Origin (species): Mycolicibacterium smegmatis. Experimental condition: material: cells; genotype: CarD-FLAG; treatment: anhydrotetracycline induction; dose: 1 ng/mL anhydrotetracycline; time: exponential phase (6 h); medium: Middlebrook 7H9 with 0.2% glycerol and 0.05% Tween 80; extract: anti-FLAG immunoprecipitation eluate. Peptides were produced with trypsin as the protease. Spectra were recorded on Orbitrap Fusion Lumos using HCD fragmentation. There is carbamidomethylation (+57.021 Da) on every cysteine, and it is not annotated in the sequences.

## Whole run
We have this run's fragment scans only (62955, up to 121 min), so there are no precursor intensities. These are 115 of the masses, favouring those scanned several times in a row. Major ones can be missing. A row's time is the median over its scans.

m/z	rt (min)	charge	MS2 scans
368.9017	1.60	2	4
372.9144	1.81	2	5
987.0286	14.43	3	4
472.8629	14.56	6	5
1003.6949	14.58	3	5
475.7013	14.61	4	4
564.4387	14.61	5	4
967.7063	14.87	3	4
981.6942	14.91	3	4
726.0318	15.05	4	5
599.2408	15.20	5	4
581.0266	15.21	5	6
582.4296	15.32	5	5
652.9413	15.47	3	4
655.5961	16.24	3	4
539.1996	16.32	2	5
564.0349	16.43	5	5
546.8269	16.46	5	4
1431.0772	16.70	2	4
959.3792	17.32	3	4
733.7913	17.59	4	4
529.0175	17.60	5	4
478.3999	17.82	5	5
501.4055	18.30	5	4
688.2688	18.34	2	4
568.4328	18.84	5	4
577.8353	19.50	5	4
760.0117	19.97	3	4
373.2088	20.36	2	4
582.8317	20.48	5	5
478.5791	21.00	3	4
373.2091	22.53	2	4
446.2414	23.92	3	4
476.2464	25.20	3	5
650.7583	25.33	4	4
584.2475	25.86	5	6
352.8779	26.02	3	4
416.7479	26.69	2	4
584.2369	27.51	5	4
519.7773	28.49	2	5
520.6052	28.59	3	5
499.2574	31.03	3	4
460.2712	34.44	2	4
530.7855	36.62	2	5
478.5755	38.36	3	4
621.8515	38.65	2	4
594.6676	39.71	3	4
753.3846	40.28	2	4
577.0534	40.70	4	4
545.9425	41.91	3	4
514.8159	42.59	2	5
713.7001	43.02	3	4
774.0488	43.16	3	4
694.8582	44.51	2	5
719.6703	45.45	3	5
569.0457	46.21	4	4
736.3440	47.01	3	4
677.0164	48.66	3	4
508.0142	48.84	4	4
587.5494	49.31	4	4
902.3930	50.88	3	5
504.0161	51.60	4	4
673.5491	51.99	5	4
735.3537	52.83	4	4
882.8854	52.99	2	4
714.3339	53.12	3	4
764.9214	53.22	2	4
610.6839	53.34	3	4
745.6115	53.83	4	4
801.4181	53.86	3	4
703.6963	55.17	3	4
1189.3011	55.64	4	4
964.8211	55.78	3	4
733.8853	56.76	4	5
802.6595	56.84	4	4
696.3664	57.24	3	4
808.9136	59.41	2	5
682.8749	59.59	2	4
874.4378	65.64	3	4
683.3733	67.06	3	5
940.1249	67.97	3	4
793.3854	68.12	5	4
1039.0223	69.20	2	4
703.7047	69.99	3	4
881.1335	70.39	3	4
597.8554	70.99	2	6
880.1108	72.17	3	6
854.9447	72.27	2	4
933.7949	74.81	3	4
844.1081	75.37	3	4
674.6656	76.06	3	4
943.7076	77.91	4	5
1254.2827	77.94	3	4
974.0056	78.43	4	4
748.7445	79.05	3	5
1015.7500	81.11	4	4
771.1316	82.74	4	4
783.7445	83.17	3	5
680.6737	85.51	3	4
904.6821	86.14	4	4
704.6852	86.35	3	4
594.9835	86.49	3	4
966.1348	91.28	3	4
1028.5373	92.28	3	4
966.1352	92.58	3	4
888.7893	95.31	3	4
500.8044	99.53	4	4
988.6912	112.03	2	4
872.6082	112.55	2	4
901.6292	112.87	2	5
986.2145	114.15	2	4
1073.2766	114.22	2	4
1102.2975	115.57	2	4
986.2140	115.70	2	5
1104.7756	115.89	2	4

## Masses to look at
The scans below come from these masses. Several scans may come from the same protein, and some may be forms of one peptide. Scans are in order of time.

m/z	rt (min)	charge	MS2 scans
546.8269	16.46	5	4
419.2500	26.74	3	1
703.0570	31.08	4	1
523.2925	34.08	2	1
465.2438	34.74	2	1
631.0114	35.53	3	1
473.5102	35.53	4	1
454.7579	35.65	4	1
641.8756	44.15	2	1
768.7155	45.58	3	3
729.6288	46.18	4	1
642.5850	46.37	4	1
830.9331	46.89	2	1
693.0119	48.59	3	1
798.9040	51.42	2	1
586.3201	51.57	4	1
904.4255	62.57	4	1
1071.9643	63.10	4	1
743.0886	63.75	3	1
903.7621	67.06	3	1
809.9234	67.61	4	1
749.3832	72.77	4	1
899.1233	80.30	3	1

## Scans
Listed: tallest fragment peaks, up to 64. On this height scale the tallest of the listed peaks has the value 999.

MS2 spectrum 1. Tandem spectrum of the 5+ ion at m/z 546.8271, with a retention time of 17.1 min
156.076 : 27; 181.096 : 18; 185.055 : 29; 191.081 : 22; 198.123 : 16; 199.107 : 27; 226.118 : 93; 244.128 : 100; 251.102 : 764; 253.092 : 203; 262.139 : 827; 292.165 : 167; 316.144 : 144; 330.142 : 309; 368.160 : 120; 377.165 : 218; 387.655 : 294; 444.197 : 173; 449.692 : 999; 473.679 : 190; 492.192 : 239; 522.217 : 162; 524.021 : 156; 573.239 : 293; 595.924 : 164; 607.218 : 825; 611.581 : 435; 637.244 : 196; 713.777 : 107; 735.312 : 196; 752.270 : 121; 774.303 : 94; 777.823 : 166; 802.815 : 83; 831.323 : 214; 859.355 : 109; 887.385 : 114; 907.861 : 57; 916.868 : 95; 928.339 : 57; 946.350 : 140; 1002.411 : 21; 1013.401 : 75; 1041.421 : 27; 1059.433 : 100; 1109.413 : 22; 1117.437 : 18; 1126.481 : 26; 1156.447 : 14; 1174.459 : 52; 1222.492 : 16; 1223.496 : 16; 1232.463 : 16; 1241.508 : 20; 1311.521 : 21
Top hit: no reliable match

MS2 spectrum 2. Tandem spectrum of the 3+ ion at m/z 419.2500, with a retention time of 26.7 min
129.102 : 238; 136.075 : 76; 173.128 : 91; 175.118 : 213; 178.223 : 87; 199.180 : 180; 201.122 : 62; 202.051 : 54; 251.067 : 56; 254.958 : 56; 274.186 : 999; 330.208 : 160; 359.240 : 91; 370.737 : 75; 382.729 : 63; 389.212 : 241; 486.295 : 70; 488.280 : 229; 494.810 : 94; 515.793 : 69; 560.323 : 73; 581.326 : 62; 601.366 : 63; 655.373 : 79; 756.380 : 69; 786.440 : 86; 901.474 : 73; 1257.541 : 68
Top hit: LLKDGQIVDVR
Confidence: very strong
Source protein: Glucose-methanol-choline oxidoreductase:FAD dependentoxidoreductase:GMC oxidoreductase (MSMEI_3295, I7FM11)
Peak assignments:
- 175.12: y1
- 274.19: y2
- 389.21: y3
- 488.28: y4
- 601.37: y5
- 786.44: y7
- 901.47: y8
- 655.37: b6
- 199.18: a2

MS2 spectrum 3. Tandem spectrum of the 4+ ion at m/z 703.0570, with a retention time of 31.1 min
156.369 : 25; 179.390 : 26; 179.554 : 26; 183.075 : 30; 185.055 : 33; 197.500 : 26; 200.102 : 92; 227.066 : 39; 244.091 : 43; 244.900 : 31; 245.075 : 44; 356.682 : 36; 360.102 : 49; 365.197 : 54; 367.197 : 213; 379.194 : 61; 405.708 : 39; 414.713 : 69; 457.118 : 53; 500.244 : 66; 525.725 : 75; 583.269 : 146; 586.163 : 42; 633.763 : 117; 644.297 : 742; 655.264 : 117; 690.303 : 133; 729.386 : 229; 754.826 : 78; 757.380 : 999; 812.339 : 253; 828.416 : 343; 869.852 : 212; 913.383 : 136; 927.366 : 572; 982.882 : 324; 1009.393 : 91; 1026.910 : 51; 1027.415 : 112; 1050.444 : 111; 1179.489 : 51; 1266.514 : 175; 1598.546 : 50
Top hit: DRIDSGLAQDDDELSEHTNDTDGYK
Confidence: very strong
Source protein: Preprotein translocase, YajC subunit (yajC, A0QWJ1)
Peak assignments:
- 367.20: y3
- 583.27: y5
- 812.34: y7
- 913.38: y8
- 1050.44: y9
- 525.73: y9^2+
- 1179.49: y10
- 1266.51: y11
- 633.76: y11^2+
- 690.30: y12^2+
- 754.83: y13^2+
- 869.85: y15^2+
- 927.37: y16^2+
- 1026.91: y18^2+
- 500.24: b4
- 644.30: b6
- 757.38: b7
- 379.19: b7^2+
- 828.42: b8
- 414.71: b8^2+
- 982.88: y17-NH3^2+
- 405.71: b8-H2O^2+
- 729.39: a7
- 200.10: internal-AQ
- 227.07: internal-DE-H2O
- 244.09: internal-QD
- 245.08: internal-DE
- 360.10: internal-DDE
- 1027.42: y18^2+ M+1

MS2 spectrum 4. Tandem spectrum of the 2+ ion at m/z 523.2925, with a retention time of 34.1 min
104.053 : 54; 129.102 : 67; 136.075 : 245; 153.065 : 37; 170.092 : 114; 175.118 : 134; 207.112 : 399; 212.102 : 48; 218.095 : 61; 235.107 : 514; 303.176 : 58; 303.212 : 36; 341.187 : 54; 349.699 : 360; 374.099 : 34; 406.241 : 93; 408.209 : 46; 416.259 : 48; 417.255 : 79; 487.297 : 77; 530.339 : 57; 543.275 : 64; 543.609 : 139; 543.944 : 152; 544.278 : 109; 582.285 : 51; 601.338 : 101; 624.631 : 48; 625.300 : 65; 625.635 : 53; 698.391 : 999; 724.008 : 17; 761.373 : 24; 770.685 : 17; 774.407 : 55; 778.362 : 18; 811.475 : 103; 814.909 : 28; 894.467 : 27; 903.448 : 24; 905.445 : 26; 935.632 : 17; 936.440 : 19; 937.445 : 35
Top hit: no confident match

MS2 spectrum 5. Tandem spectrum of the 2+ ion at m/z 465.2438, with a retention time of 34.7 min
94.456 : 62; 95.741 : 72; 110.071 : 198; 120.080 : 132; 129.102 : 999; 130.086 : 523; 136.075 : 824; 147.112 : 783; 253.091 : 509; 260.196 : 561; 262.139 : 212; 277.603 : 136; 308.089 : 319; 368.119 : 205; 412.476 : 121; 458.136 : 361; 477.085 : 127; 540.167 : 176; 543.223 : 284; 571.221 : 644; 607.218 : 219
Top hit: unassigned

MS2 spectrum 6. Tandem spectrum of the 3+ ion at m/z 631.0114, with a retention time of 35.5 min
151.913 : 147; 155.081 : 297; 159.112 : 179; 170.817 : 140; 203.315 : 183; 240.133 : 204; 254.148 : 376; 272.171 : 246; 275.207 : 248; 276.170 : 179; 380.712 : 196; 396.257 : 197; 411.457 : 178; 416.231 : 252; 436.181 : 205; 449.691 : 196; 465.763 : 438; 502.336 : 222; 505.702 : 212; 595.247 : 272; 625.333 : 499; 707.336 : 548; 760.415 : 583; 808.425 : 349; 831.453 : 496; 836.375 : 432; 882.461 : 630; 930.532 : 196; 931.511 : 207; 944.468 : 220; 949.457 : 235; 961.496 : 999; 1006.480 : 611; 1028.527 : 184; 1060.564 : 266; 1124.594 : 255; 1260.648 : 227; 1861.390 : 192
Top hit: KFLLENTDVANEIEKK
Confidence: strong
Source protein: Protein RecA (recA, Q59560)
Peak assignments:
- 275.21: y2
- 760.42: y6
- 380.71: y6^2+
- 831.45: y7
- 416.23: y7^2+
- 930.53: y8
- 465.76: y8^2+
- 1260.65: y11
- 808.43: y14^2+
- 276.17: b2
- 502.34: b4
- 961.50: b8
- 1060.56: b9
- 1028.53: y9-NH3
- 944.47: b8-NH3
- 625.33: precursor-NH3^3+

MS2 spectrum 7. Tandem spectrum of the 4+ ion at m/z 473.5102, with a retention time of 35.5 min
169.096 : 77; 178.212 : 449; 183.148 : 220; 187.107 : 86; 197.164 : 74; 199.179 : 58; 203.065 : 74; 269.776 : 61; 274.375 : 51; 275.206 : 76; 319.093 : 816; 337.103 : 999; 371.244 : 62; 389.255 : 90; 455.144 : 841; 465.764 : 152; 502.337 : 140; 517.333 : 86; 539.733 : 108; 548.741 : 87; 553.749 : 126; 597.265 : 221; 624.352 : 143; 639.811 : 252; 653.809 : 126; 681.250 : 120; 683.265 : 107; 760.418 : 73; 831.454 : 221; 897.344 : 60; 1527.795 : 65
Same neutral mass as scan 6, in a different charge state and at about the same time. The peaks in common include scan 6's b4, y2, y6, y7 and y8^2+.
Top hit: KFLLENTDVANEIEKK
Confidence: strong
Source protein: Protein RecA (recA, Q59560)
Peak assignments:
- 275.21: y2
- 517.33: y4
- 760.42: y6
- 831.45: y7
- 465.76: y8^2+
- 389.26: b3
- 502.34: b4
- 371.24: b3-H2O

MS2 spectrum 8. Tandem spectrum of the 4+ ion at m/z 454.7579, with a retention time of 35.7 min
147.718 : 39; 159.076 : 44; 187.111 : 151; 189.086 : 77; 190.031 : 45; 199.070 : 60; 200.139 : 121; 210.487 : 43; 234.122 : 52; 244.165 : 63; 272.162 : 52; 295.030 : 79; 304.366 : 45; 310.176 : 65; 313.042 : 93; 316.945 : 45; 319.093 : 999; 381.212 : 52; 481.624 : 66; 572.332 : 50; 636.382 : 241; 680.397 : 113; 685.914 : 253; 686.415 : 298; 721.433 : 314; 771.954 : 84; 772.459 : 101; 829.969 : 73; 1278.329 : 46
Top hit: ASDTAVIRFENVRIPK
Confidence: strong
Source protein: Acyl-CoA dehydrogenase (fadE23, I7G5N6)
Peak assignments:
- 244.17: y2
- 636.38: y10^2+
- 685.91: y11^2+
- 721.43: y12^2+
- 771.95: y13^2+
- 159.08: b2
- 272.16: internal-TAV
- 686.42: y11^2+ M+1
- 772.46: y13^2+ M+1

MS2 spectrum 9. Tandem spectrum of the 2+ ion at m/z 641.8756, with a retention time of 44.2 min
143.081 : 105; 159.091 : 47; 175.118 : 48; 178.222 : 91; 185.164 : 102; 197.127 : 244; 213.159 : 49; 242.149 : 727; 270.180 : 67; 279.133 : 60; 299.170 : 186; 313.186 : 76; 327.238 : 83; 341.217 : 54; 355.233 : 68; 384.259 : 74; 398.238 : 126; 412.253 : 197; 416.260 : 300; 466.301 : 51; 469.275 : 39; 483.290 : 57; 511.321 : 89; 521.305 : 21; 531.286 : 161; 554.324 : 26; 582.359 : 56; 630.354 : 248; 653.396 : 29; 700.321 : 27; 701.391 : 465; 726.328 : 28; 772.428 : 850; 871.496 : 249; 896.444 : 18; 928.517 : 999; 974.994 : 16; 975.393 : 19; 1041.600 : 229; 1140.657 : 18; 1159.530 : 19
Top hit: AAVIGVAAVDAGLR
Confidence: very strong
Source protein: DUF5652 domain-containing protein (MSMEI_1160, I7G386)
Peak assignments:
- 175.12: y1
- 416.26: y4
- 531.29: y5
- 630.35: y6
- 701.39: y7
- 772.43: y8
- 871.50: y9
- 928.52: y10
- 1041.60: y11
- 521.31: y11^2+
- 143.08: b2
- 242.15: b3
- 355.23: b4
- 412.25: b5
- 511.32: b6
- 582.36: b7
- 653.40: b8
- 327.24: a4
- 384.26: a5
- 185.16: internal-VI-CO
- 213.16: internal-VI
- 270.18: internal-VIG
- 299.17: internal-GVAA
- 341.22: internal-AVIG

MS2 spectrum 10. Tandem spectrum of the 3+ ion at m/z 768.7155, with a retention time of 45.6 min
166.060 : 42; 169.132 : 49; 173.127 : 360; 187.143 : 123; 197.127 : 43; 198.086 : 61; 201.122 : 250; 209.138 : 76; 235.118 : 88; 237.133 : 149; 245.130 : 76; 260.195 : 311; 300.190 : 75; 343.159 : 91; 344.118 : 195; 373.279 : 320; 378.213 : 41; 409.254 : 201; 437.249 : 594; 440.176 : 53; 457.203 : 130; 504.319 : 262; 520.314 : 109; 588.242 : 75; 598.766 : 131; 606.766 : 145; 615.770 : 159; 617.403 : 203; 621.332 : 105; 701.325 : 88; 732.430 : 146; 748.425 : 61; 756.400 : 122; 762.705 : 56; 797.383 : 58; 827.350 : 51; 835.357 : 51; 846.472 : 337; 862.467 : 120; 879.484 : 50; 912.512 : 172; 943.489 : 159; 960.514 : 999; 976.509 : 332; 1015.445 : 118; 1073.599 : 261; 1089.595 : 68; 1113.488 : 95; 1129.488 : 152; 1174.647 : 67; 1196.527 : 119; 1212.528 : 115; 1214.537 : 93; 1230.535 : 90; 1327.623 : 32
Top hit: no confident match

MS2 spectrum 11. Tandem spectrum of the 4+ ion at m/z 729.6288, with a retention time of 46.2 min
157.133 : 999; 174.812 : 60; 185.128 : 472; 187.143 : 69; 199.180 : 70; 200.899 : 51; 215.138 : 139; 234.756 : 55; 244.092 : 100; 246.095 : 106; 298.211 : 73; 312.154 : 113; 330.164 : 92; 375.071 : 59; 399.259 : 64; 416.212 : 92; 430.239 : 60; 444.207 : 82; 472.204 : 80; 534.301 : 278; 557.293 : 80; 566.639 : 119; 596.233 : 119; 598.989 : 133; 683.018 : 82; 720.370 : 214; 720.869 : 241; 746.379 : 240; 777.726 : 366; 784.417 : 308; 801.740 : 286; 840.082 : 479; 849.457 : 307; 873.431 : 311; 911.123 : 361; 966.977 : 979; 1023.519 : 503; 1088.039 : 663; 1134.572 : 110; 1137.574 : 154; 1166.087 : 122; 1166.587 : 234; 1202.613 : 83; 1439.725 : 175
Top hit: AILTDAGVEISYDKPAHAQSAAAAEFLR
Confidence: strong
Source protein: Acyl-CoA dehydrogenase (fadE23, I7G5N6)
Peak assignments:
- 1439.73: y14
- 720.37: y14^2+
- 784.42: y15^2+
- 966.98: y18^2+
- 1023.52: y19^2+
- 1088.04: y20^2+
- 1137.57: y21^2+
- 1166.09: y22^2+
- 777.73: y22^3+
- 873.43: y25^3+
- 911.12: y26^3+
- 185.13: b2
- 298.21: b3
- 399.26: b4
- 157.13: a2
- 187.14: internal-LT-CO
- 215.14: internal-LT
- 244.09: internal-DAG
- 312.15: internal-LTD-H2O
- 330.16: internal-LTD
- 720.87: y14^2+ M+1
- 1166.59: y22^2+ M+1

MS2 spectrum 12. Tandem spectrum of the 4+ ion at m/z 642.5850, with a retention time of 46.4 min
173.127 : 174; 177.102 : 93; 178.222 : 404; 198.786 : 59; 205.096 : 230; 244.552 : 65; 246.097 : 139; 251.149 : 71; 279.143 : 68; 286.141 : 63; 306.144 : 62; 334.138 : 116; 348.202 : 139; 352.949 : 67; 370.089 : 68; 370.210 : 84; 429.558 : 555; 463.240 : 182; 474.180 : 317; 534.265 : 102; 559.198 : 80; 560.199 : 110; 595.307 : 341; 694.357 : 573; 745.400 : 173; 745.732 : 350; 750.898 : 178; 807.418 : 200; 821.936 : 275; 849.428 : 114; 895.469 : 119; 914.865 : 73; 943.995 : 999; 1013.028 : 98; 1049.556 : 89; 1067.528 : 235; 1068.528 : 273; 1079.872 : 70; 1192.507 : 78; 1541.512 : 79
Top hit: FGEPLHPFAAITPSVCNLRPTSR
Confidence: strong
Source protein: Glucose-methanol-choline oxidoreductase:FAD dependentoxidoreductase:GMC oxidoreductase (MSMEI_3295, I7FM11)
Peak assignments:
- 595.31: y10^2+
- 429.56: y11^3+
- 694.36: y12^2+
- 750.90: y13^2+
- 821.94: y15^2+
- 895.47: y16^2+
- 944.00: y17^2+
- 745.40: y20^3+
- 807.42: y22^3+
- 205.10: b2
- 334.14: b3
- 1067.53: b10
- 534.27: b10^2+
- 177.10: a2
- 306.14: a3
- 251.15: internal-LH
- 286.14: internal-TPS
- 348.20: internal-PLH
- 745.73: y20^3+ M+1
- 1068.53: b10 M+1

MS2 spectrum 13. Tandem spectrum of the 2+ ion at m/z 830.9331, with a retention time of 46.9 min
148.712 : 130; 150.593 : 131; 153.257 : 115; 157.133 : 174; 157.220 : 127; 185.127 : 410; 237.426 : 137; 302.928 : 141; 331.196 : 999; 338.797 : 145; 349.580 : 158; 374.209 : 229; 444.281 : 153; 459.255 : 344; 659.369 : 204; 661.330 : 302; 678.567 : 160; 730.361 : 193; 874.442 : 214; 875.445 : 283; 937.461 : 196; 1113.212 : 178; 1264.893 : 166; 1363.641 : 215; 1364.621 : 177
Top hit: none found

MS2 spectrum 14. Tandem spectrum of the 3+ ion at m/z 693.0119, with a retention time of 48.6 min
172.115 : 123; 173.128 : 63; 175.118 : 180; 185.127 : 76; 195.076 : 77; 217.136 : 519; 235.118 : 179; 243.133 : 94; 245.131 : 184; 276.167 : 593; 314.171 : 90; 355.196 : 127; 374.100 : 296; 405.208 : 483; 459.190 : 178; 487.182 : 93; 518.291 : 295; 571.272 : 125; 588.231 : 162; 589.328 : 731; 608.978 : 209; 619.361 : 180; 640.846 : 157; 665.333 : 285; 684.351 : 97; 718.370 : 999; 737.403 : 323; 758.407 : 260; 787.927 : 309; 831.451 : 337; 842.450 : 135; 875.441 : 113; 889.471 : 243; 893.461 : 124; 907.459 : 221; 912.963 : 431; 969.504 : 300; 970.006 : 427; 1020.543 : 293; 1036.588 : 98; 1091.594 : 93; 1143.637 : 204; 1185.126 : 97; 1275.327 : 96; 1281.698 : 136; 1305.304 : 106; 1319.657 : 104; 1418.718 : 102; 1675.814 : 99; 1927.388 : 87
Top hit: unidentified
Some peaks fit a peptide that may have been co-isolated: MIFKVGDTVVYPHHGAALIEAIETR, charge 4, m/z 692.62; its peaks: y1 175.12, b2 245.13, y2 276.17, y3 405.21, y4 518.29, y5 589.33, b5 619.36, y6 718.37, y7 831.45, y11 1143.64

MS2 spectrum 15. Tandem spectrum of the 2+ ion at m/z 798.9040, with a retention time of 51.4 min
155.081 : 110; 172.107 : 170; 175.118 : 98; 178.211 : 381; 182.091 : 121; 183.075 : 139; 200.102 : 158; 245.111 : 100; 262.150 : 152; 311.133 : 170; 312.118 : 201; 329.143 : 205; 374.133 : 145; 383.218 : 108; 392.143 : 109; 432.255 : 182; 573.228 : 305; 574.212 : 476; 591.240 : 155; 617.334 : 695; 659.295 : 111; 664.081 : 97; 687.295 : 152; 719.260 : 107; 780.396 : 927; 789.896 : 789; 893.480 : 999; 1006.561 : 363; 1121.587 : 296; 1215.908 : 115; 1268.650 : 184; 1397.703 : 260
Top hit: QAEFDILYGQGISR
Confidence: very strong
Source protein: Protein RecA (recA, Q59560)
Peak assignments:
- 175.12: y1
- 262.15: y2
- 432.26: y4
- 617.33: y6
- 780.40: y7
- 893.48: y8
- 1006.56: y9
- 1121.59: y10
- 1268.65: y11
- 1397.70: y12
- 200.10: b2
- 329.14: b3
- 591.24: b5
- 182.09: b2-H2O
- 183.08: b2-NH3
- 311.13: b3-H2O
- 312.12: b3-NH3
- 573.23: b5-H2O
- 574.21: b5-NH3
- 687.30: b6-NH3
- 172.11: a2
- 789.90: precursor-H2O^2+
- 374.13: internal-EFD-H2O
- 392.14: internal-EFD

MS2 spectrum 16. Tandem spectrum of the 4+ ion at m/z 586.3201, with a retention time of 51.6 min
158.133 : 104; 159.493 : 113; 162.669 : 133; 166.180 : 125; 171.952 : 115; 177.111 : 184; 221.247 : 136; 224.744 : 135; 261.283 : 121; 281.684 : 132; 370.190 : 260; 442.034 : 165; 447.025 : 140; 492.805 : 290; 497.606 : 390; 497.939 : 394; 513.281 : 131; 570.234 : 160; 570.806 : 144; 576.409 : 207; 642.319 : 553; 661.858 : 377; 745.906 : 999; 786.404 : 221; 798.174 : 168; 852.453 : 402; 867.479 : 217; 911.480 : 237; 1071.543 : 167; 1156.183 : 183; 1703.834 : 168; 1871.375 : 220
Top hit: LRGDAEPIPADVLQALHTAAQR
Confidence: strong
Source protein: ThiF family protein (MSMEG_2198, A0QUG4)
Peak assignments:
- 867.48: y8
- 661.86: y12^2+
- 745.91: y14^2+
- 497.61: y14^3+
- 513.28: b5
- 642.32: b6
- 370.19: b7^2+
- 852.45: b8
- 497.94: y14^3+ M+1

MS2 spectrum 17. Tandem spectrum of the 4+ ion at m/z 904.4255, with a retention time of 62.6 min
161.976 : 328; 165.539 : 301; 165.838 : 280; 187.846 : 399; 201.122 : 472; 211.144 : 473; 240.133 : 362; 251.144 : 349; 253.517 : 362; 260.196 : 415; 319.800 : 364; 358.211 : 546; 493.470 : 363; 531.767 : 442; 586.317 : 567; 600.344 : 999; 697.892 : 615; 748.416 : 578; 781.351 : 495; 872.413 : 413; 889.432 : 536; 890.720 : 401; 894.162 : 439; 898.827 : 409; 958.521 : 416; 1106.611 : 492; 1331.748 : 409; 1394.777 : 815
Top hit: unidentified

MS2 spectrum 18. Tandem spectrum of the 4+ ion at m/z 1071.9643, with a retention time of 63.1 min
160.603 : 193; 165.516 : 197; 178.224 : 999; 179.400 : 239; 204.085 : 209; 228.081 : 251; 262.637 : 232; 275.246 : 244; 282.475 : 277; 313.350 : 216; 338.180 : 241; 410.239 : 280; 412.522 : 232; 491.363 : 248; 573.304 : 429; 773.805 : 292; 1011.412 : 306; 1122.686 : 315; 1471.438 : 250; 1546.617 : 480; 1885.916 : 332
Top hit: no peptide assigned

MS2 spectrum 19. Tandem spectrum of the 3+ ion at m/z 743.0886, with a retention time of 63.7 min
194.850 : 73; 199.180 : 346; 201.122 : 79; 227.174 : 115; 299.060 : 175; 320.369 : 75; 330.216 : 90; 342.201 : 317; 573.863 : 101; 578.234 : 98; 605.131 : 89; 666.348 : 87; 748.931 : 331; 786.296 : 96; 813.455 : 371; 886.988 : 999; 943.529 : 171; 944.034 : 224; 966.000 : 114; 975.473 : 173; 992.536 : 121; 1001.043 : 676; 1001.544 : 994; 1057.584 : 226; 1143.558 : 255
Top hit: ILDIFEGTQQIQQLVVARR
Confidence: strong
Source protein: Acyl-CoA dehydrogenase (fadE23, I7G5N6)
Peak assignments:
- 748.93: y13^2+
- 813.46: y14^2+
- 886.99: y15^2+
- 943.53: y16^2+
- 1001.04: y17^2+
- 1057.58: y18^2+
- 227.17: b2
- 342.20: b3
- 992.54: y17-NH3^2+
- 199.18: a2
- 944.03: y16^2+ M+1
- 1001.54: y17^2+ M+1

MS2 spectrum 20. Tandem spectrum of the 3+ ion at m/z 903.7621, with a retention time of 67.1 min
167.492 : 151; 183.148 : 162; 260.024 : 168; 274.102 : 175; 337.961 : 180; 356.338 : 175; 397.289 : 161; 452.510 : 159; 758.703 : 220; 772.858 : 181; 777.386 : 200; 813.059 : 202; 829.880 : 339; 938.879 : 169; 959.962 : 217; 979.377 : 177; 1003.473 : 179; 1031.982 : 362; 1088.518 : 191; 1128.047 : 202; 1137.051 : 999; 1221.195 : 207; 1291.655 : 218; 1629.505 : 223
Top hit: DASYPLGSLFGGPSVDDDLDRDLER
Confidence: strong
Source protein: Transmembrane protein (MSMEI_0917, I7FXB8)
Peak assignments:
- 772.86: y13^2+
- 829.88: y15^2+
- 959.96: y17^2+
- 1003.47: y18^2+
- 1031.98: y19^2+
- 1088.52: y20^2+
- 1137.05: y21^2+
- 274.10: b3
- 1128.05: y21-H2O^2+

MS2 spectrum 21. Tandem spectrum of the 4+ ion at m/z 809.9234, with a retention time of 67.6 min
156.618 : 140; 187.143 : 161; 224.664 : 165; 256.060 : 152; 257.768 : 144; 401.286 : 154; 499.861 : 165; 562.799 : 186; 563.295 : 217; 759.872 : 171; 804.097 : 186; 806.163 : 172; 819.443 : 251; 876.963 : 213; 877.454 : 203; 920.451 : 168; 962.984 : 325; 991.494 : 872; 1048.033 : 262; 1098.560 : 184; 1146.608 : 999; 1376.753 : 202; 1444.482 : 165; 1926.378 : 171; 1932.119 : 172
Top hit: DSLQDKIAGLTLGGDDYVTKPFSLEEVVAR
Confidence: weak
Source protein: DNA-binding response regulator PhoP (phoP, A0R4L1), if the peptide is right
Peak assignments:
- 1146.61: y10
- 819.44: y14^2+
- 876.96: y15^2+
- 962.98: y17^2+
- 991.49: y18^2+
- 1048.03: y19^2+
- 1098.56: y20^2+
- 562.80: b11-H2O^2+
- 563.30: b11-NH3^2+

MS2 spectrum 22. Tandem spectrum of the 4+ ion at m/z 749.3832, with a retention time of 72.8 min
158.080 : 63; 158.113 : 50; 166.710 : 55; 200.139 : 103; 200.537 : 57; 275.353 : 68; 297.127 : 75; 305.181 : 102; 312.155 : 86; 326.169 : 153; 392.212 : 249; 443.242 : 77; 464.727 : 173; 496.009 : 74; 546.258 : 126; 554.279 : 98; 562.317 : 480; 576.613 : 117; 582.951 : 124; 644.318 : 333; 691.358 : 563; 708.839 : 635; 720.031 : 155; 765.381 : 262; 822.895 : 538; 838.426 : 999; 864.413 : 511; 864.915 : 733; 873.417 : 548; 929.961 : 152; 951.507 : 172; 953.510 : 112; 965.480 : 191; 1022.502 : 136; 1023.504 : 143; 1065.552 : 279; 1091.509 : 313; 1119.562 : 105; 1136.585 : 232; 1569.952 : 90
Top hit: KYDLAEHAYPVELDTLANLFEGISSAK
Confidence: very strong
Source protein: Acyl-CoA dehydrogenase (fadE23, I7G5N6)
Peak assignments:
- 305.18: y3
- 392.21: y4
- 562.32: y6
- 691.36: y7
- 838.43: y8
- 951.51: y9
- 1065.55: y10
- 1136.59: y11
- 464.73: b8^2+
- 1091.51: b9
- 546.26: b9^2+
- 644.32: b11^2+
- 708.84: b12^2+
- 765.38: b13^2+
- 822.90: b14^2+
- 873.42: b15^2+
- 929.96: b16^2+
- 965.48: b17^2+
- 1022.50: b18^2+
- 200.14: y2-H2O
- 1119.56: y11-NH3
- 864.41: b15-H2O^2+
- 326.17: internal-PVE
- 554.28: internal-PVELD
- 864.92: b15-H2O^2+ M+1

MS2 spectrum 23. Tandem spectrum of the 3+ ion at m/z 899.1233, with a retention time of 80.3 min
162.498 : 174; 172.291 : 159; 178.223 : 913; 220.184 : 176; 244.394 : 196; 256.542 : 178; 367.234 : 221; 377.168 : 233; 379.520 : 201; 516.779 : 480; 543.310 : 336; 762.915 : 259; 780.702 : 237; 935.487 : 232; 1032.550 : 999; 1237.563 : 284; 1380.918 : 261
Top hit: GTITGISDDYVDLEIAPGVITTWMK
Confidence: weak
Source protein: Preprotein translocase, YajC subunit (yajC, A0QWJ1), if the peptide is right
Peak assignments:
- 935.49: y8
- 1032.55: y9
- 516.78: y9^2+
- 543.31: b6
- 1237.56: b12
- 367.23: internal-PGVI

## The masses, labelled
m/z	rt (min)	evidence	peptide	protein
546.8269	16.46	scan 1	unassigned	-
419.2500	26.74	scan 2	LLKDGQIVDVR	Glucose-methanol-choline oxidoreductase:FAD dependentoxidoreductase:GMC oxidoreductase (I7FM11)
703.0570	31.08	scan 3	DRIDSGLAQDDDELSEHTNDTDGYK	yajC
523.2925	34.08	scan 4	unassigned	-
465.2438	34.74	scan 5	unassigned	-
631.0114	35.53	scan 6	KFLLENTDVANEIEKK	recA
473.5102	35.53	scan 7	KFLLENTDVANEIEKK	recA
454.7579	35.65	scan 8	ASDTAVIRFENVRIPK	fadE23
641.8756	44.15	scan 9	AAVIGVAAVDAGLR	DUF5652 domain-containing protein (I7G386)
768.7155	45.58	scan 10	unassigned	-
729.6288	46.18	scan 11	AILTDAGVEISYDKPAHAQSAAAAEFLR	fadE23
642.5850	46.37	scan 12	FGEPLHPFAAITPSVCNLRPTSR	Glucose-methanol-choline oxidoreductase:FAD dependentoxidoreductase:GMC oxidoreductase (I7FM11)
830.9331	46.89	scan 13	unassigned	-
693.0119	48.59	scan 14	unassigned	-
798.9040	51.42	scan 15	QAEFDILYGQGISR	recA
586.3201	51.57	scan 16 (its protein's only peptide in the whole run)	LRGDAEPIPADVLQALHTAAQR	ThiF family protein (A0QUG4) (rests on one peptide)
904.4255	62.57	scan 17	unassigned	-
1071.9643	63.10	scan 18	unassigned	-
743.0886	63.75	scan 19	ILDIFEGTQQIQQLVVARR	fadE23
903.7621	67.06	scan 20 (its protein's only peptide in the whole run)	DASYPLGSLFGGPSVDDDLDRDLER	Transmembrane protein (I7FXB8) (rests on one peptide)
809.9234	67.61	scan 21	DSLQDKIAGLTLGGDDYVTKPFSLEEVVAR (uncertain)	phoP, if the peptide is right
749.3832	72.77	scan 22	KYDLAEHAYPVELDTLANLFEGISSAK	fadE23
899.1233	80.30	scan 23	GTITGISDDYVDLEIAPGVITTWMK (uncertain)	yajC, if the peptide is right

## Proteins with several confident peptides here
- Scans 2 and 12: 2 peptides of Glucose-methanol-choline oxidoreductase:FAD dependentoxidoreductase:GMC oxidoreductase (MSMEI_3295, I7FM11). These scans cover residues 255-265 and 389-411 of its 558 residues.
- Scans 6, 7 and 15: 2 peptides of Protein RecA (recA, Q59560). These scans cover residues 259-272 and 309-324 of its 349 residues.
- Scans 8, 11, 19 and 22: 4 peptides of Acyl-CoA dehydrogenase (fadE23, I7G5N6). These scans cover residues 32-58, 219-234, 280-307 and 378-396 of its 406 residues.